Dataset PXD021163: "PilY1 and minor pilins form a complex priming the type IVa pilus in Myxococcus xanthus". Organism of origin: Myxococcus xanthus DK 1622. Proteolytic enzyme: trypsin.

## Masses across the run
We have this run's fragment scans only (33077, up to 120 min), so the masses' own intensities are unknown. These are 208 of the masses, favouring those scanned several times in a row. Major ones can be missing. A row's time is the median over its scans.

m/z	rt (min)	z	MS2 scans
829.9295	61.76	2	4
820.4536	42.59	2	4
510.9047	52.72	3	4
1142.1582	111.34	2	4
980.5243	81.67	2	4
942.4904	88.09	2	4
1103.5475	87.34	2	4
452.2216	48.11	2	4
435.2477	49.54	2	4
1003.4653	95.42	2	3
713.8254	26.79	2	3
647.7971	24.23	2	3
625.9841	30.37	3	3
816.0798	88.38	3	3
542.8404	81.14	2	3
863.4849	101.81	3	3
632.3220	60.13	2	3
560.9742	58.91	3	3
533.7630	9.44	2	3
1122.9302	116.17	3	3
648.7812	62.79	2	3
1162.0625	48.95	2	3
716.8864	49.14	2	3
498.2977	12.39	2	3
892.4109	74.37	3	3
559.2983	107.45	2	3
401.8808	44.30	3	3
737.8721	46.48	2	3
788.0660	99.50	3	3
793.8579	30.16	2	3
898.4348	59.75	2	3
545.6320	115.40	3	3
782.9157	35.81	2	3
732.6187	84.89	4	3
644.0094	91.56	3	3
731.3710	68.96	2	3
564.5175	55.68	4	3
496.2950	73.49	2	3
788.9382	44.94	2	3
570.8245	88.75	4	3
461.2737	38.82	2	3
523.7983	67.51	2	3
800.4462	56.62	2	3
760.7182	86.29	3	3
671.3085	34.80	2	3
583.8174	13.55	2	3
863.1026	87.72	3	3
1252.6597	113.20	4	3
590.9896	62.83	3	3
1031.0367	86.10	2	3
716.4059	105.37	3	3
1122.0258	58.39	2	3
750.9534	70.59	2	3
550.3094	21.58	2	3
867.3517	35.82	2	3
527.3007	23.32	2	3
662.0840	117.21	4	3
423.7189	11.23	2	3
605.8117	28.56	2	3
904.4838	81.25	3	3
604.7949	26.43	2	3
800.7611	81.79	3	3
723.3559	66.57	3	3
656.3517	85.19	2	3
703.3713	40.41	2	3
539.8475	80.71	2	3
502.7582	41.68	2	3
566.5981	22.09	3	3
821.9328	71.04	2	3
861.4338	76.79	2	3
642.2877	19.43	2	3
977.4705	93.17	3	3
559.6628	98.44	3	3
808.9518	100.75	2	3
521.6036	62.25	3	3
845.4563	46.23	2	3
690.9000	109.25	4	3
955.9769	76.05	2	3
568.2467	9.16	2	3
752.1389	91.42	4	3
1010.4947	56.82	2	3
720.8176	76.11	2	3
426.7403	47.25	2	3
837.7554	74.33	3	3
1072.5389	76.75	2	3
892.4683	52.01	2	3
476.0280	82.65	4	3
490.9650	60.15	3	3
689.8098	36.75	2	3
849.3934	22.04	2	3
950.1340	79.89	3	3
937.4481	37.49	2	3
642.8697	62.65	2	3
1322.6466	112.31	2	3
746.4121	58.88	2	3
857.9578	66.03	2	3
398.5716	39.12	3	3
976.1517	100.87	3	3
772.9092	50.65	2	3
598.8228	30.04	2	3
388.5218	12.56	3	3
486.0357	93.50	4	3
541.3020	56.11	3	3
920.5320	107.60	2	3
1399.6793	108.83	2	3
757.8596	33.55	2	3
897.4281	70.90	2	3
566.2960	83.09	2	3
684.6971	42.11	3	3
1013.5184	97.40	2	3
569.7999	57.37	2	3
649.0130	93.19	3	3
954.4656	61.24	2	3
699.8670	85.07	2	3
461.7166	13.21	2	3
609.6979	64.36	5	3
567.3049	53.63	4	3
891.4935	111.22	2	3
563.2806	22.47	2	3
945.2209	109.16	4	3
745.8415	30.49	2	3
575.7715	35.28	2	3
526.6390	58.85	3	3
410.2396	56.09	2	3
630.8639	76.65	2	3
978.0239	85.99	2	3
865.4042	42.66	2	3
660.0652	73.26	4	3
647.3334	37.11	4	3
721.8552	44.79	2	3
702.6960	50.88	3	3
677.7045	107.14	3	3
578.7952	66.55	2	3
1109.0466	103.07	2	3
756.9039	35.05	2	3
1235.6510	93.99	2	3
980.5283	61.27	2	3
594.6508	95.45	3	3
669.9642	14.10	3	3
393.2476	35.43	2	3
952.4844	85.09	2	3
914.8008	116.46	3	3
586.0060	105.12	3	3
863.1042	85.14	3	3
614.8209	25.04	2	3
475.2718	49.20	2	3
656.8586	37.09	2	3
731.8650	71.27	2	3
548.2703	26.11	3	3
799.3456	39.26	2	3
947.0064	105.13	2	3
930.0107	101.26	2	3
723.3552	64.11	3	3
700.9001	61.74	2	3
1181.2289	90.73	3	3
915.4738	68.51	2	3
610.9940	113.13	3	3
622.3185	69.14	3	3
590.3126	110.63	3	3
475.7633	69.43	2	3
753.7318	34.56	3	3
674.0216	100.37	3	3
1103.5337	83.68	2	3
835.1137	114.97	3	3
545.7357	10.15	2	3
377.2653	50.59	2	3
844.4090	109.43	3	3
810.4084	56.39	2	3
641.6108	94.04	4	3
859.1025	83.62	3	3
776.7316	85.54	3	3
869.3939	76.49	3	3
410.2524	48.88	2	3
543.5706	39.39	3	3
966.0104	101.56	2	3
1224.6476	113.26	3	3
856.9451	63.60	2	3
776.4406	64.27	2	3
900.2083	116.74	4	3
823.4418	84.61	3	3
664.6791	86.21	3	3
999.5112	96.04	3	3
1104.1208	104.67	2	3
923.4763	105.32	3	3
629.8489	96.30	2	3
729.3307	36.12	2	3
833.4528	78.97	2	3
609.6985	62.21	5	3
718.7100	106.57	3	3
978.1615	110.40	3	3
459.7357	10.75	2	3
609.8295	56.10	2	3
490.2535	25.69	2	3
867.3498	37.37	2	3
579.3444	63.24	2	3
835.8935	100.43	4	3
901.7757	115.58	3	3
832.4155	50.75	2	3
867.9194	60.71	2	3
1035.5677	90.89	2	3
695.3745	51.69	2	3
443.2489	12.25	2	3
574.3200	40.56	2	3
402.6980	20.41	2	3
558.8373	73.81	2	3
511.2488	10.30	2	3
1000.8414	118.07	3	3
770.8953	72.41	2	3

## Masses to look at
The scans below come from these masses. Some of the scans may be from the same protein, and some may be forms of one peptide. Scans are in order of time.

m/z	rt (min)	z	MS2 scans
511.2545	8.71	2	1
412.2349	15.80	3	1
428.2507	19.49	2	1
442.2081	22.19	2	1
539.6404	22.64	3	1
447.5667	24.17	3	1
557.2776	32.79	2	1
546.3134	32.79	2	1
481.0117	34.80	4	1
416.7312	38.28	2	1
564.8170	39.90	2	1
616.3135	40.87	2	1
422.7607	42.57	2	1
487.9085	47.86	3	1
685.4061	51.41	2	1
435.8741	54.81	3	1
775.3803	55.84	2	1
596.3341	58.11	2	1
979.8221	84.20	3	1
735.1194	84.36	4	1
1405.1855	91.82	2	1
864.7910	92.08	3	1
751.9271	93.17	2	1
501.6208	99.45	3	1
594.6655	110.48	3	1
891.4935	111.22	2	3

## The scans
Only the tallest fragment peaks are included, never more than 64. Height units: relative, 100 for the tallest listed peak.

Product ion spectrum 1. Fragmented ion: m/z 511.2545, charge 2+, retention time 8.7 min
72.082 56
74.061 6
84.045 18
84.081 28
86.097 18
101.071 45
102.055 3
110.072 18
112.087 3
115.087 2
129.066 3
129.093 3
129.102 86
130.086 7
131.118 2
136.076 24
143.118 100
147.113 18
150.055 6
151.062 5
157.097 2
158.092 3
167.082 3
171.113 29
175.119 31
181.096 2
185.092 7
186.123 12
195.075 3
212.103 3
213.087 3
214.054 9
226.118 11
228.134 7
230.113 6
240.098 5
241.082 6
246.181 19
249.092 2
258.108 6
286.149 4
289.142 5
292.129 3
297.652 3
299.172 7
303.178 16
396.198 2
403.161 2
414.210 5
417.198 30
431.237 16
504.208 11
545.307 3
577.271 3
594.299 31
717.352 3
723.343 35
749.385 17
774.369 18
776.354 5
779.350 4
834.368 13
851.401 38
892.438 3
Explained peaks: {"175.119": "y1+ +R", "303.178": "y2+ +Q", "431.237": "y3+ +Q", "594.299": "y4+ +Y", "297.652": "y4++", "723.343": "y5+ +E", "851.401": "y6+ +Q", "171.113": "b2+ +AV", "299.172": "b3+ +Q", "158.092": "y1-NH3+", "286.149": "y2-NH3+", "414.210": "y3-NH3+", "577.271": "y4-NH3+", "289.142": "y4-NH3++", "834.368": "y6-NH3+", "417.198": "y6-H2O++", "143.118": "a2+", "228.134": "int. VQ", "230.113": "int. QE-CO", "240.098": "int. QE-H2O", "258.108": "int. QE", "292.129": "int. YQ", "72.082": "Imm-V", "84.045": "Imm-E-H2O", "101.071": "Imm-Q", "102.055": "Imm-E", "112.087": "Imm-R-NH3", "136.076": "Imm-Y"}
Suggested sequence: AVQEYQQR [almost certain, 99%]

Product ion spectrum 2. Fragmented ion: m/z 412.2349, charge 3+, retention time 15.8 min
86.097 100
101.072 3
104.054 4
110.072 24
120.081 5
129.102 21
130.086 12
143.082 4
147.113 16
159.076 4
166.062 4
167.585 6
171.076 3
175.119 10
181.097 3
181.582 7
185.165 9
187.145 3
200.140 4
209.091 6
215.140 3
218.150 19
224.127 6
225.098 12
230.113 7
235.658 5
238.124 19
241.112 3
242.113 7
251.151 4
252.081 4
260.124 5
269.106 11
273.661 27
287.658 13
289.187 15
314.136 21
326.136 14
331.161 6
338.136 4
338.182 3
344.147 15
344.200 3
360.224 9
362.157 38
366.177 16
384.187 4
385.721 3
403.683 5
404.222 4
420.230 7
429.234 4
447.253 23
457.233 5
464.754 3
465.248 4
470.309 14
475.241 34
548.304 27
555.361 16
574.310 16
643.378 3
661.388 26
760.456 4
Explained peaks: {"147.113": "y1+ +K", "218.150": "y2+ +A", "289.187": "y3+ +A", "360.224": "y4+ +A", "447.253": "y5+ +S", "548.304": "y6+ +T", "661.388": "y7+ +L", "760.456": "y8+ +V", "225.098": "b2+ +HS", "362.157": "b3+ +H", "181.582": "b3++", "475.241": "b4+ +L", "238.124": "b4++", "574.310": "b5+ +V", "287.658": "b5++", "344.200": "b6++ +L", "129.102": "y1-H2O+", "130.086": "y1-NH3+", "200.140": "y2-H2O+", "643.378": "y7-H2O+", "344.147": "b3-H2O+", "457.233": "b4-H2O+", "385.721": "b7-H2O++", "429.234": "b8-H2O++", "464.754": "b9-H2O++", "143.082": "int. AA", "159.076": "int. SA", "187.145": "int. LT-CO", "215.140": "int. LT", "230.113": "int. SAA", "242.113": "int. TSA-H2O", "251.151": "int. HL", "260.124": "int. TSA", "331.161": "int. TSAA", "338.182": "int. SHL", "86.097": "Imm-L/I", "110.072": "Imm-H"}
Suggested sequence: HSHLVLTSAAAK [almost certain, 99%]

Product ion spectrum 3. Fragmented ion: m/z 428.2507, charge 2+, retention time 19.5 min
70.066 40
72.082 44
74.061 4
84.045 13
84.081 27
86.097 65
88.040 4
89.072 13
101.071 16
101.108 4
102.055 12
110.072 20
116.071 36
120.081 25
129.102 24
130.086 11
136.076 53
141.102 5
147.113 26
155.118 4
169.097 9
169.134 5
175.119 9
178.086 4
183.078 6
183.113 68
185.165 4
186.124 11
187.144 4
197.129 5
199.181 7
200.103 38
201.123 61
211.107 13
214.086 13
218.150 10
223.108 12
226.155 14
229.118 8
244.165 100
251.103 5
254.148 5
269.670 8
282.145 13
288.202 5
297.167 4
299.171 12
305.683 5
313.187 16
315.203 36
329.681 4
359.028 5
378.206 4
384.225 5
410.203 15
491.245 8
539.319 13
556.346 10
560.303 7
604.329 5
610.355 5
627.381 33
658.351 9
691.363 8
Explained peaks: {"147.113": "y1+ +K", "244.165": "y2+ +P", "315.203": "y3+ +A", "556.346": "y5+ +QL", "627.381": "y6+ +A", "229.118": "b2+ +EV", "129.102": "y1-H2O+", "130.086": "y1-NH3+", "226.155": "y2-H2O+", "539.319": "y5-NH3+", "610.355": "y6-NH3+", "305.683": "y6-NH3++", "211.107": "b2-H2O+", "282.145": "b3-H2O+", "410.203": "b4-H2O+", "102.055": "a1+", "201.123": "a2+", "141.102": "int. AP-CO", "169.097": "int. AP", "200.103": "int. AQ", "299.171": "int. VAQ", "313.187": "int. AQL", "384.225": "int. AQLA", "70.066": "Imm-P", "72.082": "Imm-V", "84.045": "Imm-E-H2O", "84.081": "Imm-K-NH3", "86.097": "Imm-L/I", "101.071": "Imm-Q", "101.108": "Imm-K"}
Suggested sequence: EVAQLAPK [almost certain, 99%]

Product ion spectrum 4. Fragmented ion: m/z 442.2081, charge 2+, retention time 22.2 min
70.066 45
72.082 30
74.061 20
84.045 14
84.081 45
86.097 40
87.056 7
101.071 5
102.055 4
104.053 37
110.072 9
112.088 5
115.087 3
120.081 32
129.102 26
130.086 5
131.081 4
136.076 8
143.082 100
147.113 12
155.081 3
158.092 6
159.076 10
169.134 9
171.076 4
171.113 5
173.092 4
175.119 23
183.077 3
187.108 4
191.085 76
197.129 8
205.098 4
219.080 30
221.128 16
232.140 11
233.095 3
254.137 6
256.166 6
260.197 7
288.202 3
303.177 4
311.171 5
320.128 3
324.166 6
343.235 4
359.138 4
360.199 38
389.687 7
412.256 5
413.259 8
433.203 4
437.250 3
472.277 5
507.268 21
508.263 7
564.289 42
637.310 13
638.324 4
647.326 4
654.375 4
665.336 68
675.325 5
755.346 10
Explained peaks: {"175.119": "y1+ +R", "232.140": "y2+ +G", "303.177": "y3+ +A", "360.199": "y4+ +G", "507.268": "y5+ +F", "254.137": "y5++", "564.289": "y6+ +G", "665.336": "y7+ +T", "219.080": "b2+ +SM", "320.128": "b3+ +T", "158.092": "y1-NH3+", "647.326": "y7-H2O+", "324.166": "y7-H2O++", "389.687": "y8-H2O++", "359.138": "b4-H2O+", "191.085": "a2+", "433.203": "prec-H2O++", "131.081": "int. TG-CO", "159.076": "int. TG", "205.098": "int. GF", "233.095": "int. MT", "74.061": "Imm-T", "104.053": "Imm-M", "112.088": "Imm-R-NH3", "120.081": "Imm-F"}
Suggested sequence: SMTGFGAGR [almost certain, 99%]

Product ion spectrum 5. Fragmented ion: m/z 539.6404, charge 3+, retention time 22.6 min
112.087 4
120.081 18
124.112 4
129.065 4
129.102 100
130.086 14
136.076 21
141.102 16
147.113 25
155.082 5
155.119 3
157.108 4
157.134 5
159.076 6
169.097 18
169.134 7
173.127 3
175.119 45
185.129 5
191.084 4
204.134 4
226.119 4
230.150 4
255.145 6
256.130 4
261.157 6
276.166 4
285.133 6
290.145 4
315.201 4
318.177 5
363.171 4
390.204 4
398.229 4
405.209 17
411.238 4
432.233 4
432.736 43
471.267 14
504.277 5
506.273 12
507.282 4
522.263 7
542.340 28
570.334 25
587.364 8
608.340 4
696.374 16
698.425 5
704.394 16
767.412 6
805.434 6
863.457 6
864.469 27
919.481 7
Explained peaks: {"147.113": "y1+ +K", "204.134": "y2+ +G", "261.157": "y3+ +G", "318.177": "y4+ +G", "405.209": "y5+ +S", "504.277": "y6+ +V", "704.394": "y8+ +SL", "805.434": "y9+ +T", "919.481": "y10+ +N", "471.267": "b5+", "570.334": "b6+ +V", "698.425": "b7+ +K", "129.102": "y1-H2O+", "130.086": "y1-NH3+", "398.229": "b8-NH3++", "542.340": "a6+", "112.087": "Imm-R-NH3"}
Suggested sequence: RGTVGVKNTSLVSGGGK [almost certain, 99%]

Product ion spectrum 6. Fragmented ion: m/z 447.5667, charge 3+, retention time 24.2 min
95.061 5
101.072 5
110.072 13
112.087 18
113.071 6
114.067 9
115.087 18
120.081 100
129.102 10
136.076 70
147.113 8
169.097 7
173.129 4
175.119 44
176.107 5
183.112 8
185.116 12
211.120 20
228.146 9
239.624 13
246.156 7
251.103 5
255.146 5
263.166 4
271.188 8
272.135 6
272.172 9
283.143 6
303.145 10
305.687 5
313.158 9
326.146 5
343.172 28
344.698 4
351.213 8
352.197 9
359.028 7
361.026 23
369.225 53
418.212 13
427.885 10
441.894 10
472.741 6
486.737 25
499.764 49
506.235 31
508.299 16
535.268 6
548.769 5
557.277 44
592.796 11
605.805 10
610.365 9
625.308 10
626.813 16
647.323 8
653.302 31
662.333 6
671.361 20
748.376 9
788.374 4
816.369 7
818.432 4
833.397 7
Explained peaks: {"175.119": "y1+ +R", "272.172": "y2+ +P", "369.225": "y3+ +P", "185.116": "y3++", "263.166": "y4++ +R", "344.698": "y5++ +Y", "499.764": "y7++ +YF", "557.277": "y8++ +D", "228.146": "b2+ +AR", "343.172": "b3+ +D", "506.235": "b4+ +Y", "653.302": "b5+ +F", "816.369": "b6+ +Y", "486.737": "b7++ +R", "535.268": "b8++ +P", "255.146": "y2-NH3+", "351.213": "y3-H2O+", "352.197": "y3-NH3+", "508.299": "y4-NH3+", "671.361": "y5-NH3+", "818.432": "y6-NH3+", "548.769": "y8-NH3++", "626.813": "y9-NH3++", "211.120": "b2-NH3+", "326.146": "b3-NH3+", "625.308": "a5+", "788.374": "a6+", "441.894": "prec-NH3+++", "272.135": "int. RD", "112.087": "Imm-R-NH3", "120.081": "Imm-F", "136.076": "Imm-Y"}
Suggested sequence: ARDYFYRPPR [almost certain, 99%]

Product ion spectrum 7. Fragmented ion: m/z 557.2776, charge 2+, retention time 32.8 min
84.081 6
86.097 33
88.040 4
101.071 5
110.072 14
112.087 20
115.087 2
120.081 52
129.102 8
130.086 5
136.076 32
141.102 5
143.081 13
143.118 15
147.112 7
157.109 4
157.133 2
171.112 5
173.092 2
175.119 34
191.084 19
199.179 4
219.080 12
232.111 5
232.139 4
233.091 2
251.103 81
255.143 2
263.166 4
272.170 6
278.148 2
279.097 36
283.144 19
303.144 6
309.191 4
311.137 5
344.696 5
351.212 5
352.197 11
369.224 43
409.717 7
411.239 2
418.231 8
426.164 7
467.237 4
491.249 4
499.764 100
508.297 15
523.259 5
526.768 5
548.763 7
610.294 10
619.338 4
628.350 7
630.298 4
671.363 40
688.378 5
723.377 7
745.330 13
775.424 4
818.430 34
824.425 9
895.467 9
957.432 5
Relative to scan 6, this peptide measures about 227.14 Da lighter. The peaks in common include that scan's y1+, y2+, y3+, y4++, y5++ and y7++. Moved by the same mass: scan 6's b4+ to 279.097 (b2+ here), b5+ to 426.164 (b3+ here).
Explained peaks: {"175.119": "y1+ +R", "272.170": "y2+ +P", "369.224": "y3+ +P", "263.166": "y4++ +R", "344.696": "y5++ +Y", "418.231": "y6++ +F", "499.764": "y7++ +Y", "279.097": "b2+ +DY", "426.164": "b3+ +F", "745.330": "b5+ +YR", "157.109": "y1-H2O+", "255.143": "y2-NH3+", "351.212": "y3-H2O+", "352.197": "y3-NH3+", "508.297": "y4-NH3+", "671.363": "y5-NH3+", "818.430": "y6-NH3+", "409.717": "y6-NH3++", "491.249": "y7-NH3++", "88.040": "a1+", "251.103": "a2+", "548.763": "prec-NH3++", "283.144": "int. YF-CO", "311.137": "int. YF", "467.237": "int. FYR", "630.298": "int. YFYR", "112.087": "Imm-R-NH3", "120.081": "Imm-F", "136.076": "Imm-Y"}
Suggested sequence: DYFYRPPR [almost certain, 99%]

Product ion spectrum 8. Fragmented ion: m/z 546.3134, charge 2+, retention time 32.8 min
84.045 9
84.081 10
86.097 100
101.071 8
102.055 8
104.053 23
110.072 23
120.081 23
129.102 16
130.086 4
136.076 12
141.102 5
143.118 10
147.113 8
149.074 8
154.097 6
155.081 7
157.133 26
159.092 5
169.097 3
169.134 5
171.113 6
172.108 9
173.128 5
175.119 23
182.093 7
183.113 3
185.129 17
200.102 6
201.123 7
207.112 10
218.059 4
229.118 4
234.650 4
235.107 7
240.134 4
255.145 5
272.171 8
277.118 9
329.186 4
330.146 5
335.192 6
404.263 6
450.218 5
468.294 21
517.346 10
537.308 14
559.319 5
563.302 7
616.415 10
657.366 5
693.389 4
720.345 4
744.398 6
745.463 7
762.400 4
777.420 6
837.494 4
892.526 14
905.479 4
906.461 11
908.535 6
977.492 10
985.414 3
Explained peaks: {"175.119": "y1+ +R", "404.263": "y3+ +TK", "517.346": "y4+ +L", "616.415": "y5+ +V", "745.463": "y6+ +E", "892.526": "y7+ +F", "200.102": "b2+ +QA", "182.093": "b2-H2O+", "330.146": "b3-NH3+", "101.071": "a1+", "172.108": "a2+", "537.308": "prec-H2O++", "84.045": "Imm-E-H2O", "84.081": "Imm-K-NH3", "86.097": "Imm-L/I", "102.055": "Imm-E", "120.081": "Imm-F"}
Suggested sequence: QAFEVLTKR [almost certain, 99%]

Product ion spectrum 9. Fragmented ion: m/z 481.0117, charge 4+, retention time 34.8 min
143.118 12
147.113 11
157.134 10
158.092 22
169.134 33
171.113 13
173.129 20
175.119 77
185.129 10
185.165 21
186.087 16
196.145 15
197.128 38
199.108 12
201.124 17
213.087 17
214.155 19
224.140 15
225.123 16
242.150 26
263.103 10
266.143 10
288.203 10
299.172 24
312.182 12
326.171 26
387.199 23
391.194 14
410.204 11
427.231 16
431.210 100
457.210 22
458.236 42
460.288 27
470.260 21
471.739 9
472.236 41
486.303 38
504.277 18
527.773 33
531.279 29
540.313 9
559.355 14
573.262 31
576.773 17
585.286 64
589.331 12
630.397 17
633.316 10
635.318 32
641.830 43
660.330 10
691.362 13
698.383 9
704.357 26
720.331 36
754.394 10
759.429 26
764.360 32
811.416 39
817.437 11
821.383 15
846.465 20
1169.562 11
Explained peaks: {"175.119": "y1+ +R", "754.394": "y6+", "811.416": "y7+ +G", "470.260": "y8++ +K", "527.773": "y9++ +D", "1169.562": "y10+ +D", "585.286": "y10++", "641.830": "y11++ +I", "691.362": "y12++ +V", "242.150": "b2+ +LQ", "427.231": "b4+ +NA", "540.313": "b5+ +L", "158.092": "y1-NH3+", "576.773": "y10-NH3++", "633.316": "y11-NH3++", "224.140": "b2-H2O+", "225.123": "b2-NH3+", "410.204": "b4-NH3+", "214.155": "a2+", "299.172": "int. NAL"}
Suggested sequence: LQNALVIDDKGNTNLHR [almost certain, 99%]

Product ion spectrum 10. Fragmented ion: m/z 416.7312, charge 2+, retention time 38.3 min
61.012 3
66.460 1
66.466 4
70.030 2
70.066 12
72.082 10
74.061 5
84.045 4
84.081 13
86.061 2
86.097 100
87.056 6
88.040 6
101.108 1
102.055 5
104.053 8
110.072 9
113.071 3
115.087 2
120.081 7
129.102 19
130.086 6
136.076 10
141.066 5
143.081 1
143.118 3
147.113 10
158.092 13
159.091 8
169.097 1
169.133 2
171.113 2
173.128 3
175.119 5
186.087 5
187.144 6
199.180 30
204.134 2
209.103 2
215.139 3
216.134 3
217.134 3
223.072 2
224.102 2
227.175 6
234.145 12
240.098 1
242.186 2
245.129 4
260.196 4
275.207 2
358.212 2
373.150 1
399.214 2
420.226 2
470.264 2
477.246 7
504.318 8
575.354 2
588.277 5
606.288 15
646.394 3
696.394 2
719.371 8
Explained peaks: {"147.113": "y1+ +K", "234.145": "y2+ +S", "420.226": "y3+ +W", "477.246": "y4+ +G", "606.288": "y5+ +E", "719.371": "y6+ +L", "227.175": "b2+ +LL", "129.102": "y1-H2O+", "130.086": "y1-NH3+", "216.134": "y2-H2O+", "588.277": "y5-H2O+", "199.180": "a2+", "373.150": "int. EGW", "84.045": "Imm-E-H2O", "84.081": "Imm-K-NH3", "86.097": "Imm-L/I", "101.108": "Imm-K", "102.055": "Imm-E", "159.091": "Imm-W"}
Suggested sequence: LLEGWSK [almost certain, 99%]

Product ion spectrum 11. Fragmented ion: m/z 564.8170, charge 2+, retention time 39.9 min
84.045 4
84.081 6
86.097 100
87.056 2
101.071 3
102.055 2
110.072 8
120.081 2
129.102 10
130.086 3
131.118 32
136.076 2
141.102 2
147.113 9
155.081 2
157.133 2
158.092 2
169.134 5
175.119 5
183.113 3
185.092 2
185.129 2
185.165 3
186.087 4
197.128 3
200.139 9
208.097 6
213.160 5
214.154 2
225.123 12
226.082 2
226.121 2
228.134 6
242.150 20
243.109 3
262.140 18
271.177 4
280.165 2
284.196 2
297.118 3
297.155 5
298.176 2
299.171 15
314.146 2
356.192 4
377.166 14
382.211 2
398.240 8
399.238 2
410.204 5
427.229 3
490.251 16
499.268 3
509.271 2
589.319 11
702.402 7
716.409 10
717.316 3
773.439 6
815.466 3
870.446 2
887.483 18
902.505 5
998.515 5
Against scan 9, the neutral mass is about 792.40 Da lighter. Recurring here: scan 9's b2+ and b4+. Shifted by that mass: scan 9's y10+ to 377.166 (y3+ here).
Explained peaks: {"147.113": "y1+ +K", "262.140": "y2+ +D", "377.166": "y3+ +D", "490.251": "y4+ +I", "589.319": "y5+ +V", "702.402": "y6+ +L", "773.439": "y7+ +A", "887.483": "y8+ +N", "242.150": "b2+ +LQ", "356.192": "b3+ +N", "427.229": "b4+ +A", "129.102": "y1-H2O+", "130.086": "y1-NH3+", "998.515": "y9-NH3+", "499.268": "y9-H2O++", "225.123": "b2-NH3+", "410.204": "b4-NH3+", "214.154": "a2+", "399.238": "a4+", "157.133": "int. AL-CO", "158.092": "int. NA-CO", "185.129": "int. AL", "185.165": "int. LV-CO", "186.087": "int. NA", "213.160": "int. LV", "243.109": "int. QN", "284.196": "int. ALV", "299.171": "int. NAL", "314.146": "int. QNA", "398.240": "int. NALV", "84.045": "Imm-Q-NH3", "84.081": "Imm-K-NH3", "86.097": "Imm-L/I", "87.056": "Imm-N", "101.071": "Imm-Q"}
Suggested sequence: LQNALVIDDK [almost certain, 99%]

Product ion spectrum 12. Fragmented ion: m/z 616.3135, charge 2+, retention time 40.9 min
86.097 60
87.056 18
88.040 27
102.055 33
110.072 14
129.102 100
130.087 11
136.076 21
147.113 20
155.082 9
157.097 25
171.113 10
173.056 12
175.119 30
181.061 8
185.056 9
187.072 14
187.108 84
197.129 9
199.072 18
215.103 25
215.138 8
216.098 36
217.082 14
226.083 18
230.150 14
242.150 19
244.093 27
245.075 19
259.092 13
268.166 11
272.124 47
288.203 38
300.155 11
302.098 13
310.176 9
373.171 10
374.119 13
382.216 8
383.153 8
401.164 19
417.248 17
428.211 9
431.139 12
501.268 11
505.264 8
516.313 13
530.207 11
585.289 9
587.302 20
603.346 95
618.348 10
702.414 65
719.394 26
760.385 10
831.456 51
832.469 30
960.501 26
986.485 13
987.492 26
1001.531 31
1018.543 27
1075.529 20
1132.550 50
Explained peaks: {"175.119": "y1+ +R", "288.203": "y2+ +L", "417.248": "y3+ +E", "516.313": "y4+ +V", "603.346": "y5+ +S", "702.414": "y6+ +V", "831.456": "y7+ +E", "960.501": "y8+ +E", "1075.529": "y9+ +D", "1132.550": "y10+ +G", "157.097": "b2+ +VG", "272.124": "b3+ +D", "401.164": "b4+ +E", "530.207": "b5+ +E", "383.153": "b4-H2O+", "129.102": "a2+", "373.171": "a4+", "173.056": "int. GD", "187.108": "int. VS", "217.082": "int. DE-CO", "245.075": "int. DE", "259.092": "int. EE", "302.098": "int. GDE", "374.119": "int. DEE", "431.139": "int. GDEE", "86.097": "Imm-L/I", "88.040": "Imm-D", "102.055": "Imm-E"}
Suggested sequence: VGDEEVSVELR [almost certain, 99%]
Apparently also in the isolation window: DVGEITLEQTK, charge 2, m/z 616.82; its peaks: y1+ 147.113, b2+ 215.103, y4+ 505.264, y5+ 618.348, y6+ 719.394, y9+ 1018.543

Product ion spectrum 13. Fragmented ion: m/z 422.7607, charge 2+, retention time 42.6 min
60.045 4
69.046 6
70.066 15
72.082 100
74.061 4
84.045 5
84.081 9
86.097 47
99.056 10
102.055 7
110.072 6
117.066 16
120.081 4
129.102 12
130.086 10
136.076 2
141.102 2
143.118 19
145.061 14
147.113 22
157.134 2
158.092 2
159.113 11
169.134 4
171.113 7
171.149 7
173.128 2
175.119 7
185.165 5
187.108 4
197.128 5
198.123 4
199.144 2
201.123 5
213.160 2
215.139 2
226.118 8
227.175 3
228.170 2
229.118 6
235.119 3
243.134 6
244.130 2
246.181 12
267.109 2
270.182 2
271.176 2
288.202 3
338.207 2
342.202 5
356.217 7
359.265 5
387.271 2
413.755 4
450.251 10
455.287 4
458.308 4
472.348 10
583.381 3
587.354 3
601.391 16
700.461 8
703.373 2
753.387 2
Explained peaks: {"147.113": "y1+ +K", "246.181": "y2+ +V", "359.265": "y3+ +L", "472.348": "y4+ +L", "601.391": "y5+ +E", "700.461": "y6+ +V", "145.061": "b2+ +GS", "244.130": "b3+ +V", "129.102": "y1-H2O+", "130.086": "y1-NH3+", "228.170": "y2-H2O+", "583.381": "y5-H2O+", "226.118": "b3-H2O+", "117.066": "a2+", "413.755": "prec-H2O++", "159.113": "int. SV-CO", "185.165": "int. LV-CO", "187.108": "int. SV", "201.123": "int. VE-CO", "213.160": "int. LV", "215.139": "int. EL-CO", "227.175": "int. LL", "229.118": "int. VE", "243.134": "int. EL", "338.207": "int. ELL-H2O", "342.202": "int. VEL", "356.217": "int. ELL", "455.287": "int. VELL", "60.045": "Imm-S", "72.082": "Imm-V", "84.045": "Imm-E-H2O", "84.081": "Imm-K-NH3", "86.097": "Imm-L/I", "102.055": "Imm-E"}
Suggested sequence: GSVELLVK [almost certain, 99%]

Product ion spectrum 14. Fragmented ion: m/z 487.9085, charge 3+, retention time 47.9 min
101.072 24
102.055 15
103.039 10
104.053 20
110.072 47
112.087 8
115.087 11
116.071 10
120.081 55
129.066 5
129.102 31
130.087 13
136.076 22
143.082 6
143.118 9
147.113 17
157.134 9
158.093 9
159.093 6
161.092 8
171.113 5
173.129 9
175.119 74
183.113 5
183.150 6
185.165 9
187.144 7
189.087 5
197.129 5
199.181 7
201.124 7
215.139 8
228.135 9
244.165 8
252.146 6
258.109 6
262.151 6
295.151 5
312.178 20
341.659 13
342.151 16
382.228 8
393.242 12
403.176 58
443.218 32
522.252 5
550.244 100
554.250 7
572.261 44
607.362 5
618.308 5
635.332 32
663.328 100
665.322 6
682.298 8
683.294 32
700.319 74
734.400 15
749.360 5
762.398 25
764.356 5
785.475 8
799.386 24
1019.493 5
Explained peaks: {"175.119": "y1+ +R", "312.178": "y2+ +H", "443.218": "y3+ +M", "572.261": "y4+ +E", "700.319": "y5+ +Q", "799.386": "y6+ +V", "403.176": "b3+ +RMD", "550.244": "b4+ +F", "663.328": "b5+ +L", "762.398": "b6+ +V", "1019.493": "b8+ +QE", "158.093": "y1-NH3+", "295.151": "y2-NH3+", "554.250": "y4-H2O+", "683.294": "y5-NH3+", "341.659": "y5-H2O++", "342.151": "y5-NH3++", "522.252": "a4+", "635.332": "a5+", "734.400": "a6+", "228.135": "int. VQ", "258.109": "int. QE", "101.072": "Imm-Q", "102.055": "Imm-E", "104.053": "Imm-M", "110.072": "Imm-H", "112.087": "Imm-R-NH3", "120.081": "Imm-F"}
Suggested sequence: RMDFLVQEMHR [almost certain, 99%]

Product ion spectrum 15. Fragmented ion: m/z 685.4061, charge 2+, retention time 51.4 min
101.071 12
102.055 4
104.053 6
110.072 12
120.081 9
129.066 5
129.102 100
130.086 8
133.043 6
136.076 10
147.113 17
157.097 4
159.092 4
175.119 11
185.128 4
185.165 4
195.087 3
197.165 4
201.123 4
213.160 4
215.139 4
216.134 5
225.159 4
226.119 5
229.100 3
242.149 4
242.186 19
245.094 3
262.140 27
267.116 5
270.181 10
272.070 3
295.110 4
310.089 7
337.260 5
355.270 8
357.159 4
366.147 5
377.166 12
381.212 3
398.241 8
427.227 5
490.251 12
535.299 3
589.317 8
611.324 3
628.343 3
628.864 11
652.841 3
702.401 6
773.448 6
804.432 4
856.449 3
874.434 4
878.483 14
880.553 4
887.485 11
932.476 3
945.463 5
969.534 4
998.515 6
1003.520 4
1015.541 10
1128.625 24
Relative to scan 11, this peptide measures about 241.18 Da heavier. Shared peaks include that scan's y1+, y2+, y3+, y4+, y5+, y6+ and y8+.
Explained peaks: {"147.113": "y1+ +K", "262.140": "y2+ +D", "377.166": "y3+ +D", "490.251": "y4+ +I", "589.317": "y5+ +V", "702.401": "y6+ +L", "887.485": "y8+ +NA", "1015.541": "y9+ +Q", "1128.625": "y10+ +L", "628.864": "y11++ +K", "242.186": "b2+ +LK", "355.270": "b3+ +L", "880.553": "b8+", "129.102": "y1-H2O+", "130.086": "y1-NH3+", "998.515": "y9-NH3+", "225.159": "b2-NH3+", "337.260": "b3-H2O+", "398.241": "int. NALV", "427.227": "int. LQNA", "101.071": "Imm-Q"}
Suggested sequence: LKLQNALVIDDK [almost certain, 99%]

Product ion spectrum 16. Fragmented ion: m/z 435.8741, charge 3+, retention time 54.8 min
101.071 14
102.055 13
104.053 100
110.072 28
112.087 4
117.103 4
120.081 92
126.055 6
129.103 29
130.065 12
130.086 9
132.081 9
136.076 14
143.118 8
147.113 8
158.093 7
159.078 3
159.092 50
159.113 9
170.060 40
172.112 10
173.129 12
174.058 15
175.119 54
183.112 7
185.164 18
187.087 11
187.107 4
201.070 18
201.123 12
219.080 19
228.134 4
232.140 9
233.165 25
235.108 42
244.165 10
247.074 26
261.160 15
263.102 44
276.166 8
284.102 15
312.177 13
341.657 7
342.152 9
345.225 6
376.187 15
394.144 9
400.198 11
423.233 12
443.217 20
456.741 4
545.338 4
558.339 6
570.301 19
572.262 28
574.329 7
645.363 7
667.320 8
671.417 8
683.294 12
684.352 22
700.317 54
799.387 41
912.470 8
Relative to scan 14, the neutral mass is about 156.10 Da lighter. The peaks in common include scan 14's y1+, y2+, y3+, y4+, y5+ and y6+. Moved by the same mass: that scan's b3+ to 247.074 (b2+ here), b4+ to 394.144 (b3+ here).
Explained peaks: {"175.119": "y1+ +R", "312.177": "y2+ +H", "443.217": "y3+ +M", "572.262": "y4+ +E", "700.317": "y5+ +Q", "799.387": "y6+ +V", "400.198": "y6++", "912.470": "y7+ +L", "456.741": "y7++", "247.074": "b2+ +MD", "394.144": "b3+ +F", "158.093": "y1-NH3+", "683.294": "y5-NH3+", "341.657": "y5-H2O++", "342.152": "y5-NH3++", "219.080": "a2+", "228.134": "int. VQ", "233.165": "int. FL-CO", "235.108": "int. DF-CO", "261.160": "int. FL", "263.102": "int. DF", "376.187": "int. DFL", "101.071": "Imm-Q", "102.055": "Imm-E", "104.053": "Imm-M", "110.072": "Imm-H", "112.087": "Imm-R-NH3", "120.081": "Imm-F"}
Suggested sequence: MDFLVQEMHR [almost certain, 99%]

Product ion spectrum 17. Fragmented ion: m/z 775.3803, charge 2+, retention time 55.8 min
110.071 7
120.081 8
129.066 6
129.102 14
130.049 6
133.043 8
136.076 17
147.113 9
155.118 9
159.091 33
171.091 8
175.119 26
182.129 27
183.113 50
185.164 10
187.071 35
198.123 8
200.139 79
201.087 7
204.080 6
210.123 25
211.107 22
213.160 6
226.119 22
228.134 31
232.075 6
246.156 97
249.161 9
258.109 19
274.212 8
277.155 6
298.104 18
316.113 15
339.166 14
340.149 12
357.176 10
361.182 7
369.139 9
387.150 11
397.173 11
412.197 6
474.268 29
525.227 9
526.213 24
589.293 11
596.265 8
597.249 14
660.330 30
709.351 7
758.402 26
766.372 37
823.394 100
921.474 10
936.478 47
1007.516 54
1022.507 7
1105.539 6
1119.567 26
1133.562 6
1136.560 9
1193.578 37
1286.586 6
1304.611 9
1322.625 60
Explained peaks: {"175.119": "y1+ +R", "246.156": "y2+ +A", "361.182": "y3+ +D", "474.268": "y4+ +L", "589.293": "y5+ +D", "660.330": "y6+ +A", "823.394": "y7+ +Y", "412.197": "y7++", "936.478": "y8+ +I", "1007.516": "y9+ +A", "1136.560": "y10+ +E", "1193.578": "y11+ +G", "1322.625": "y12+ +E", "228.134": "b2+ +QV", "357.176": "b3+ +E", "1304.611": "b12+", "210.123": "b2-H2O+", "211.107": "b2-NH3+", "339.166": "b3-H2O+", "340.149": "b3-NH3+", "397.173": "b4-NH3+", "525.227": "b5-H2O+", "526.213": "b5-NH3+", "596.265": "b6-H2O+", "597.249": "b6-NH3+", "709.351": "b7-H2O+", "1286.586": "b12-H2O+", "200.139": "a2+", "766.372": "prec-H2O++", "187.071": "int. EG", "201.087": "int. EA", "249.161": "int. IY-CO", "258.109": "int. GEA", "277.155": "int. IY", "298.104": "int. EGE-H2O", "316.113": "int. EGE", "387.150": "int. EGEA", "136.076": "Imm-Y"}
Suggested sequence: QVEGEAIYADLDAR [almost certain, 99%]

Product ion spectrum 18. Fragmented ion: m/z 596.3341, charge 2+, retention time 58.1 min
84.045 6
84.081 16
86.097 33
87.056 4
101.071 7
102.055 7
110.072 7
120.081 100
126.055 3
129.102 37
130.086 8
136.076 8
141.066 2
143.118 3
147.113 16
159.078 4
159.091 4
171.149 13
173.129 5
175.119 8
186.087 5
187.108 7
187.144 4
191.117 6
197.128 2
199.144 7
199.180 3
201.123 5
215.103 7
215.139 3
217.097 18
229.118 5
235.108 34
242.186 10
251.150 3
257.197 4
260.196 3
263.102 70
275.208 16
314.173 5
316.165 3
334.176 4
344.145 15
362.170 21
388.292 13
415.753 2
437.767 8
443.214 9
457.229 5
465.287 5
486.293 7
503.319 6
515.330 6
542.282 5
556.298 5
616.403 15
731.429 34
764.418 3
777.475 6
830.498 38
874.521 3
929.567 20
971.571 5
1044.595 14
Explained peaks: {"147.113": "y1+ +K", "275.208": "y2+ +K", "388.292": "y3+ +L", "503.319": "y4+ +D", "616.403": "y5+ +L", "731.429": "y6+ +D", "830.498": "y7+ +V", "415.753": "y7++", "929.567": "y8+ +V", "465.287": "y8++", "1044.595": "y9+ +D", "263.102": "b2+ +FD", "362.170": "b3+ +V", "129.102": "y1-H2O+", "130.086": "y1-NH3+", "257.197": "y2-H2O+", "486.293": "y4-NH3+", "235.108": "a2+", "334.176": "a3+", "171.149": "int. VV-CO", "187.108": "int. DV-CO", "199.144": "int. VV", "201.123": "int. DL-CO", "215.103": "int. DV", "229.118": "int. DL", "242.186": "int. LK", "314.173": "int. DVV", "344.145": "int. DLD", "443.214": "int. VDLD", "457.229": "int. DLDL", "84.081": "Imm-K-NH3", "86.097": "Imm-L/I", "120.081": "Imm-F"}
Suggested sequence: FDVVDLDLKK [almost certain, 99%]

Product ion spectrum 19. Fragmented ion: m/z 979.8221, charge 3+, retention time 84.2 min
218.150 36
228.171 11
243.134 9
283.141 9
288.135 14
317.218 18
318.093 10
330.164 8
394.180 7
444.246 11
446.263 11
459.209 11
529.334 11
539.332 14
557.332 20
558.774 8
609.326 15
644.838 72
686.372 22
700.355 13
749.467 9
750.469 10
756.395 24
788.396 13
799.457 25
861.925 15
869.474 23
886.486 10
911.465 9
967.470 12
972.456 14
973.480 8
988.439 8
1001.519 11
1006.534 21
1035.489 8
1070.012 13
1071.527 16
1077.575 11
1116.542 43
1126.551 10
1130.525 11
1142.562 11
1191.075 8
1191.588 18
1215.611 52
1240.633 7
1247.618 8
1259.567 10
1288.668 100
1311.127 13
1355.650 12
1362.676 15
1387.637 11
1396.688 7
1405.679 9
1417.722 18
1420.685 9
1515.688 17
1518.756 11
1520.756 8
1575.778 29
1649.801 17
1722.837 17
Explained peaks: {"218.150": "y2+ +AK", "317.218": "y3+ +V", "446.263": "y4+ +E", "609.326": "y5+ +Y", "756.395": "y6+ +F", "869.474": "y7+ +L", "1006.534": "y8+ +H", "1077.575": "y9+ +A", "1288.668": "y11+ +PN", "644.838": "y11++", "1417.722": "y12+ +E", "1518.756": "y13+ +T", "1575.778": "y14+ +G", "788.396": "y14++", "1722.837": "y15+ +F", "861.925": "y15++", "911.465": "y16++ +V", "1070.012": "y19++ +SDD", "1126.551": "y20++ +L", "1191.075": "y21++ +E", "1247.618": "y22++ +I", "1355.650": "y24++ +SE", "228.171": "b2+ +KV", "444.246": "b4+ +SE", "557.332": "b5+ +I", "686.372": "b6+ +E", "799.457": "b7+ +L", "886.486": "b8+ +S", "1001.519": "b9+ +D", "1116.542": "b10+ +D", "558.774": "b10++", "1215.611": "b11+ +V", "1362.676": "b12+ +F", "1520.756": "b14+ +GT", "1649.801": "b15+ +E", "1311.127": "b23++", "700.355": "y12-H2O++", "1396.688": "y25-NH3++", "529.334": "a5+", "243.134": "int. EI", "283.141": "int. PNA", "318.093": "int. SDD", "330.164": "int. SEI", "459.209": "int. SEIE"}
Suggested sequence: KVSEIELSDDVFGTEPNAHLFYEVAK [almost certain, 99%]

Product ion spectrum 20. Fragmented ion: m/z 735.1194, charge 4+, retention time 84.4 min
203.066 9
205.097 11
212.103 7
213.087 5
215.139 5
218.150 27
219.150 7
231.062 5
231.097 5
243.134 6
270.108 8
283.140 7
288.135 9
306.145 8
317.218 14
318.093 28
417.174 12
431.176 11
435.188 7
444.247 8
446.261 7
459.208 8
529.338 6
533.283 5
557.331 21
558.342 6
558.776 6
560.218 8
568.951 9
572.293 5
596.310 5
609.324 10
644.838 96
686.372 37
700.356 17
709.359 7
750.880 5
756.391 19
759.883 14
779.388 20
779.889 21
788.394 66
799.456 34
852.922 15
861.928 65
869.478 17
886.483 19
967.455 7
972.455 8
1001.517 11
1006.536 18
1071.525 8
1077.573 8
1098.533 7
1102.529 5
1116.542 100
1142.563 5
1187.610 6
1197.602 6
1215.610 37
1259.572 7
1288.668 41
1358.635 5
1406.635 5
Same neutral mass as scan 19, in a different charge state and at about the same time. Recurring here: that scan's y6+, y7+, y8+, y9+, y11+, y11++, y14++ and y15++.
Explained peaks: {"218.150": "y2+ +AK", "317.218": "y3+ +V", "446.261": "y4+ +E", "609.324": "y5+ +Y", "756.391": "y6+ +F", "869.478": "y7+ +L", "1006.536": "y8+ +H", "1077.573": "y9+ +A", "596.310": "y10++ +N", "1288.668": "y11+ +P", "644.838": "y11++", "709.359": "y12++ +E", "759.883": "y13++ +T", "788.394": "y14++ +G", "861.928": "y15++ +F", "444.247": "b4+", "557.331": "b5+ +I", "686.372": "b6+ +E", "799.456": "b7+ +L", "886.483": "b8+ +S", "1001.517": "b9+ +D", "1116.542": "b10+ +D", "558.776": "b10++", "1215.610": "b11+ +V", "700.356": "y12-H2O++", "750.880": "y13-H2O++", "779.388": "y14-H2O++", "852.922": "y15-H2O++", "1098.533": "b10-H2O+", "1197.602": "b11-H2O+", "529.338": "a5+", "1187.610": "a11+", "203.066": "int. SD", "205.097": "int. FG", "212.103": "int. PN", "213.087": "int. TE-H2O", "215.139": "int. EI-CO", "231.062": "int. DD", "231.097": "int. TE", "243.134": "int. EI", "283.140": "int. PNA", "288.135": "int. FGT-H2O", "306.145": "int. FGT", "318.093": "int. SDD", "431.176": "int. LSDD", "435.188": "int. FGTE", "459.208": "int. SEIE", "533.283": "int. PNAHL", "779.889": "y14-H2O++ M+1"}
Suggested sequence: KVSEIELSDDVFGTEPNAHLFYEVAK [almost certain, 99%]

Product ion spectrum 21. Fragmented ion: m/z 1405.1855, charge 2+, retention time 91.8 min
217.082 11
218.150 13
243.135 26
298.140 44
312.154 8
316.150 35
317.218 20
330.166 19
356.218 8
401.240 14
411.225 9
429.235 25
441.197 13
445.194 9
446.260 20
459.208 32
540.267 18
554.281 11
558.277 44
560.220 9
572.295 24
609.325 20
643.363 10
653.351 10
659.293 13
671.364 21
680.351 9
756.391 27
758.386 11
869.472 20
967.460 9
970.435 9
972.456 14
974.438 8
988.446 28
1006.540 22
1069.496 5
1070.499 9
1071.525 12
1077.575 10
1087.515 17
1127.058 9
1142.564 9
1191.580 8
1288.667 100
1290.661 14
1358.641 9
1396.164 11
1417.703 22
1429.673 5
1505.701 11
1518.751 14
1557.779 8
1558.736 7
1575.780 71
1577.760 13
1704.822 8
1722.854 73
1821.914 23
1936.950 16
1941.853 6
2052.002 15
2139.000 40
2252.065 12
Compared with scan 19, this peptide measures about 128.09 Da lighter. Recurring here: that scan's y7+, y8+, y9+, y11+, y12+, y13+, y14+ and y15+. Moved by the same mass: that scan's b4+ to 316.150 (b3+ here), b5+ to 429.235 (b4+ here), b6+ to 558.277 (b5+ here), b7+ to 671.364 (b6+ here), b8+ to 758.386 (b7+ here).
Explained peaks: {"218.150": "y2+ +AK", "317.218": "y3+ +V", "446.260": "y4+ +E", "609.325": "y5+ +Y", "756.391": "y6+ +F", "869.472": "y7+ +L", "1006.540": "y8+ +H", "1077.575": "y9+ +A", "1288.667": "y11+ +PN", "1417.703": "y12+ +E", "1518.751": "y13+ +T", "1575.780": "y14+ +G", "1722.854": "y15+ +F", "1821.914": "y16+ +V", "1936.950": "y17+ +D", "2139.000": "y19+ +SD", "2252.065": "y20+ +L", "316.150": "b3+ +VSE", "429.235": "b4+ +I", "558.277": "b5+ +E", "671.364": "b6+ +L", "758.386": "b7+ +S", "988.446": "b9+ +DD", "1087.515": "b10+ +V", "1557.779": "y14-H2O+", "1558.736": "y14-NH3+", "1704.822": "y15-H2O+", "298.140": "b3-H2O+", "411.225": "b4-H2O+", "540.267": "b5-H2O+", "653.351": "b6-H2O+", "970.435": "b9-H2O+", "1069.496": "b10-H2O+", "401.240": "a4+", "643.363": "a6+", "1396.164": "prec-H2O++", "217.082": "int. SE", "243.135": "int. EI", "312.154": "int. SEI-H2O", "330.166": "int. SEI", "356.218": "int. IEL", "445.194": "int. ELSD", "459.208": "int. SEIE", "680.351": "int. PNAHLF"}
Suggested sequence: VSEIELSDDVFGTEPNAHLFYEVAK [almost certain, 99%]

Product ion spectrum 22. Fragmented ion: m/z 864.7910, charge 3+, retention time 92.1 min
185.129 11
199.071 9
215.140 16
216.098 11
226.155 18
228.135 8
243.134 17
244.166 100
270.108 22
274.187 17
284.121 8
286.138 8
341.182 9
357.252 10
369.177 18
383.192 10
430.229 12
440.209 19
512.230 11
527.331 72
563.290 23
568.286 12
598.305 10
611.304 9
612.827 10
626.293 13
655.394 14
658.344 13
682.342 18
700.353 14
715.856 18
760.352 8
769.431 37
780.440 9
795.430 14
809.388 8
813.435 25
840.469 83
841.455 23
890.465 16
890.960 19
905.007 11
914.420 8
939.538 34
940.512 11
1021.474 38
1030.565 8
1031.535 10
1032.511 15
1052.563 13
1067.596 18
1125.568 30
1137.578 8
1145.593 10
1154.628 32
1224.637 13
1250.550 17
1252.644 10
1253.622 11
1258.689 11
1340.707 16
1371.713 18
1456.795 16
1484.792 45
Explained peaks: {"274.187": "y2+ +VR", "527.331": "y5+ +PGV", "655.394": "y6+ +Q", "769.431": "y7+ +N", "840.469": "y8+ +A", "939.538": "y9+ +V", "1067.596": "y10+ +Q", "1154.628": "y11+ +S", "1340.707": "y12+ +W", "890.465": "y17++", "243.134": "b2+ +EL", "700.353": "b7+", "813.435": "b8+ +L", "1252.644": "b13+", "383.192": "b4-H2O+", "512.230": "b5-H2O+", "682.342": "b7-H2O+", "795.430": "b8-H2O+", "215.140": "a2+", "270.108": "int. PGD", "286.138": "int. DVA", "369.177": "int. PGDV", "626.293": "int. PGDVAW", "890.960": "y17++ M+1"}
Suggested sequence: ELASELGLPGDVAWSQVANQPGVVR [highly likely, 90%]

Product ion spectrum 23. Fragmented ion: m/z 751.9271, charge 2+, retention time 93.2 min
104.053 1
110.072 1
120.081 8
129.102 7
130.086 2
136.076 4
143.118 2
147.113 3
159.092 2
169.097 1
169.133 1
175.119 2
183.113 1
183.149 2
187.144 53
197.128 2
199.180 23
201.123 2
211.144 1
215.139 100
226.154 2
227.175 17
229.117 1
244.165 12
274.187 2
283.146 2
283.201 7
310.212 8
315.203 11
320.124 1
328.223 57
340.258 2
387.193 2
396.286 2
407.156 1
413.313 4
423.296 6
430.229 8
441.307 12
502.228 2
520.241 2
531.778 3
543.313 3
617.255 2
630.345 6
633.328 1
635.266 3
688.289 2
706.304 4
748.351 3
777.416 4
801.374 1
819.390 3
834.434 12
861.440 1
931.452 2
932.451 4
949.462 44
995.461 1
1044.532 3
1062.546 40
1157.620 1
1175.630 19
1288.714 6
Explained peaks: {"147.113": "y1+ +K", "244.165": "y2+ +P", "315.203": "y3+ +A", "430.229": "y4+ +D", "543.313": "y5+ +L", "630.345": "y6+ +S", "777.416": "y7+ +F", "834.434": "y8+ +G", "949.462": "y9+ +D", "1062.546": "y10+ +L", "531.778": "y10++", "1175.630": "y11+ +I", "1288.714": "y12+ +I", "215.139": "b2+ +TL", "328.223": "b3+ +I", "441.307": "b4+ +I", "129.102": "y1-H2O+", "130.086": "y1-NH3+", "226.154": "y2-H2O+", "931.452": "y9-H2O+", "1044.532": "y10-H2O+", "1157.620": "y11-H2O+", "197.128": "b2-H2O+", "310.212": "b3-H2O+", "423.296": "b4-H2O+", "187.144": "a2+", "413.313": "a4+", "169.097": "int. AP", "183.113": "int. SL-H2O", "199.180": "int. LI-CO", "201.123": "int. SL", "227.175": "int. LI", "229.117": "int. LD", "320.124": "int. DGF", "340.258": "int. LII", "407.156": "int. DGFS", "120.081": "Imm-F"}
Suggested sequence: TLIILDGFSLDAPK [almost certain, 99%]

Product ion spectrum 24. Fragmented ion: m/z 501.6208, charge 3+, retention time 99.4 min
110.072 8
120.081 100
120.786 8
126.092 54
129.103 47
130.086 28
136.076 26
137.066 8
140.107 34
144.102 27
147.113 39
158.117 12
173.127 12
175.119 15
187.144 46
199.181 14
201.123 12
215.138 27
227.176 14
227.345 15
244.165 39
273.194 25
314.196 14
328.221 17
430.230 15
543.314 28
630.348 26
Same neutral mass as scan 23, at another charge, but 6 min later. The peaks in common include that scan's b2+, b3+, y1+, y2+, y4+, y5+ and y6+.
Explained peaks: {"147.113": "y1+ +K", "244.165": "y2+ +P", "430.230": "y4+ +DA", "543.314": "y5+ +L", "630.348": "y6+ +S", "215.138": "b2+ +TL", "328.221": "b3+ +I", "129.103": "y1-H2O+", "130.086": "y1-NH3+", "187.144": "a2+", "173.127": "int. SL-CO", "199.181": "int. LI-CO", "201.123": "int. SL", "227.176": "int. LI", "120.081": "Imm-F"}
Suggested sequence: TLIILDGFSLDAPK [almost certain, 99%]

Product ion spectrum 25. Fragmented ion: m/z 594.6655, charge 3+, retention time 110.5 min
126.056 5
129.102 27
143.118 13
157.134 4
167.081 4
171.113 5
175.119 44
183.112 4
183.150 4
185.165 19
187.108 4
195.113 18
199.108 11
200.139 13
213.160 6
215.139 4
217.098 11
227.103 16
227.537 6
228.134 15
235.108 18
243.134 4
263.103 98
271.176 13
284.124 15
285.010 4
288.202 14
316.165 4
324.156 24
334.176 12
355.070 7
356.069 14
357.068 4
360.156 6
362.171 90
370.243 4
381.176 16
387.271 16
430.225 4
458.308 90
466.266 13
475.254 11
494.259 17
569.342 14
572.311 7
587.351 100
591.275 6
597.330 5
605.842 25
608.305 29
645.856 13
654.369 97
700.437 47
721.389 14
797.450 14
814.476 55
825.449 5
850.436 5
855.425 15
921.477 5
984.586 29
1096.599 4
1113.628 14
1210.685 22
Explained peaks: {"175.119": "y1+ +R", "288.202": "y2+ +L", "387.271": "y3+ +V", "458.308": "y4+ +A", "587.351": "y5+ +E", "700.437": "y6+ +L", "814.476": "y7+ +N", "984.586": "y9+ +GL", "1113.628": "y10+ +E", "1210.685": "y11+ +P", "605.842": "y11++", "654.369": "y12++ +P", "263.103": "b2+ +FD", "362.171": "b3+ +V", "475.254": "b4+ +L", "572.311": "b5+ +P", "855.425": "b8+ +PEG", "271.176": "y2-NH3+", "370.243": "y3-NH3+", "569.342": "y5-H2O+", "797.450": "y7-NH3+", "1096.599": "y10-NH3+", "597.330": "y11-NH3++", "645.856": "y12-NH3++", "235.108": "a2+", "334.176": "a3+", "143.118": "int. GL-CO", "171.113": "int. GL", "185.165": "int. VL-CO", "195.113": "int. PP", "199.108": "int. PE-CO", "200.139": "int. LN-CO", "213.160": "int. VL", "215.139": "int. LE-CO", "227.103": "int. PE", "228.134": "int. LN", "243.134": "int. LE", "284.124": "int. PEG", "324.156": "int. PPE", "381.176": "int. PPEG", "494.259": "int. PPEGL", "608.305": "int. PPEGLN"}
Suggested sequence: FDVLPPEGLNLEAVLR [almost certain, 99%]

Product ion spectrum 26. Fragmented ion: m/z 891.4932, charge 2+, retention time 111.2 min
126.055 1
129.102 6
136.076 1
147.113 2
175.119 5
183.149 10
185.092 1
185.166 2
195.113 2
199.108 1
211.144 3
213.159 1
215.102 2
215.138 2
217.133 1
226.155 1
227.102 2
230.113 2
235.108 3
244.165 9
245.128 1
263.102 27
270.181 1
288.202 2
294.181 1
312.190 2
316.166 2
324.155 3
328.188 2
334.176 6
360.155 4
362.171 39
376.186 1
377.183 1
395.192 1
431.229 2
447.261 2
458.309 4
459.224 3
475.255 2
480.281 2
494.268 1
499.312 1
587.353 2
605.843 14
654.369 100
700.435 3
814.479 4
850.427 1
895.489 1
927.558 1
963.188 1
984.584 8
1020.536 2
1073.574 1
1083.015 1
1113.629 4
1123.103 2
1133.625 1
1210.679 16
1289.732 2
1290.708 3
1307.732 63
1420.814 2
Same neutral mass as scan 25, in a different charge state. Recurring here: that scan's y5+, y6+, y7+, y9+, y10+, y11+, y11++ and y12++.
Explained peaks: {"175.119": "y1+ +R", "288.202": "y2+ +L", "458.309": "y4+ +AV", "587.353": "y5+ +E", "700.435": "y6+ +L", "814.479": "y7+ +N", "927.558": "y8+ +L", "984.584": "y9+ +G", "1113.629": "y10+ +E", "1210.679": "y11+ +P", "605.843": "y11++", "1307.732": "y12+ +P", "654.369": "y12++", "1420.814": "y13+ +L", "263.102": "b2+ +FD", "362.171": "b3+ +V", "475.255": "b4+ +L", "1289.732": "y12-H2O+", "1290.708": "y12-NH3+", "235.108": "a2+", "334.176": "a3+", "447.261": "a4+", "183.149": "int. LP-CO", "185.166": "int. VL-CO", "195.113": "int. PP", "199.108": "int. PE-CO", "211.144": "int. LP", "213.159": "int. VL", "215.102": "int. DV", "227.102": "int. PE", "324.155": "int. PPE", "328.188": "int. DVL"}
Suggested sequence: FDVLPPEGLNLEAVLR [almost certain, 99%]

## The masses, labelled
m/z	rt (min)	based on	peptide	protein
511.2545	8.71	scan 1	AVQEYQQR	YicC family protein (Q1D3A5)
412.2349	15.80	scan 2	HSHLVLTSAAAK	rplD
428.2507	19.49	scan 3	EVAQLAPK	YicC family protein (Q1D3A5)
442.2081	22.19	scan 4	SMTGFGAGR	YicC family protein (Q1D3A5)
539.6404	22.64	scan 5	RGTVGVKNTSLVSGGGK	rplD
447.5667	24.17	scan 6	ARDYFYRPPR	rplD
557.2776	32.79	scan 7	DYFYRPPR	rplD
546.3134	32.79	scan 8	QAFEVLTKR	rplD
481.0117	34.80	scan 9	LQNALVIDDKGNTNLHR	rplD
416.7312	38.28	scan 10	LLEGWSK	YicC family protein (Q1D3A5)
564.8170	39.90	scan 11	LQNALVIDDK	rplD
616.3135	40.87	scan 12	VGDEEVSVELR	YicC family protein (Q1D3A5)
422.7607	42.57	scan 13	GSVELLVK	YicC family protein (Q1D3A5)
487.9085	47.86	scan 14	RMDFLVQEMHR	YicC family protein (Q1D3A5)
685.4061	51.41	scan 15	LKLQNALVIDDK	rplD
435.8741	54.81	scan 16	MDFLVQEMHR	YicC family protein (Q1D3A5)
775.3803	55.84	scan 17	QVEGEAIYADLDAR	YicC family protein (Q1D3A5)
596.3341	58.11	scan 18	FDVVDLDLKK	rplD
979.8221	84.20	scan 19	KVSEIELSDDVFGTEPNAHLFYEVAK	rplD
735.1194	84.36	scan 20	KVSEIELSDDVFGTEPNAHLFYEVAK	rplD
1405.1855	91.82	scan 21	VSEIELSDDVFGTEPNAHLFYEVAK	rplD
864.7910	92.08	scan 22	ELASELGLPGDVAWSQVANQPGVVR	YicC family protein (Q1D3A5)
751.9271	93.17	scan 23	TLIILDGFSLDAPK	rplD
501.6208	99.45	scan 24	TLIILDGFSLDAPK	rplD
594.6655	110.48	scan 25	FDVLPPEGLNLEAVLR	rplD
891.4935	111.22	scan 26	FDVLPPEGLNLEAVLR	rplD

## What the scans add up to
- Scans 1, 3, 4, 10, 12, 13, 14, 16, 17 and 22: 10 peptides of YicC family protein (MXAN_4706, Q1D3A5). These scans cover residues 4-12, 15-25, 60-67, 94-118, 149-162, 165-187 and 246-256 of its 292 residues.
- Scans 2, 5, 6, 7, 8, 9, 11, 15, 18, 19, 20, 21, 23, 24, 25 and 26: 13 peptides of Large ribosomal subunit protein uL4 (rplD, Q1D774). These scans cover residues 4-38, 46-62, 94-103, 122-135, 138-165 and 173-200 of its 207 residues.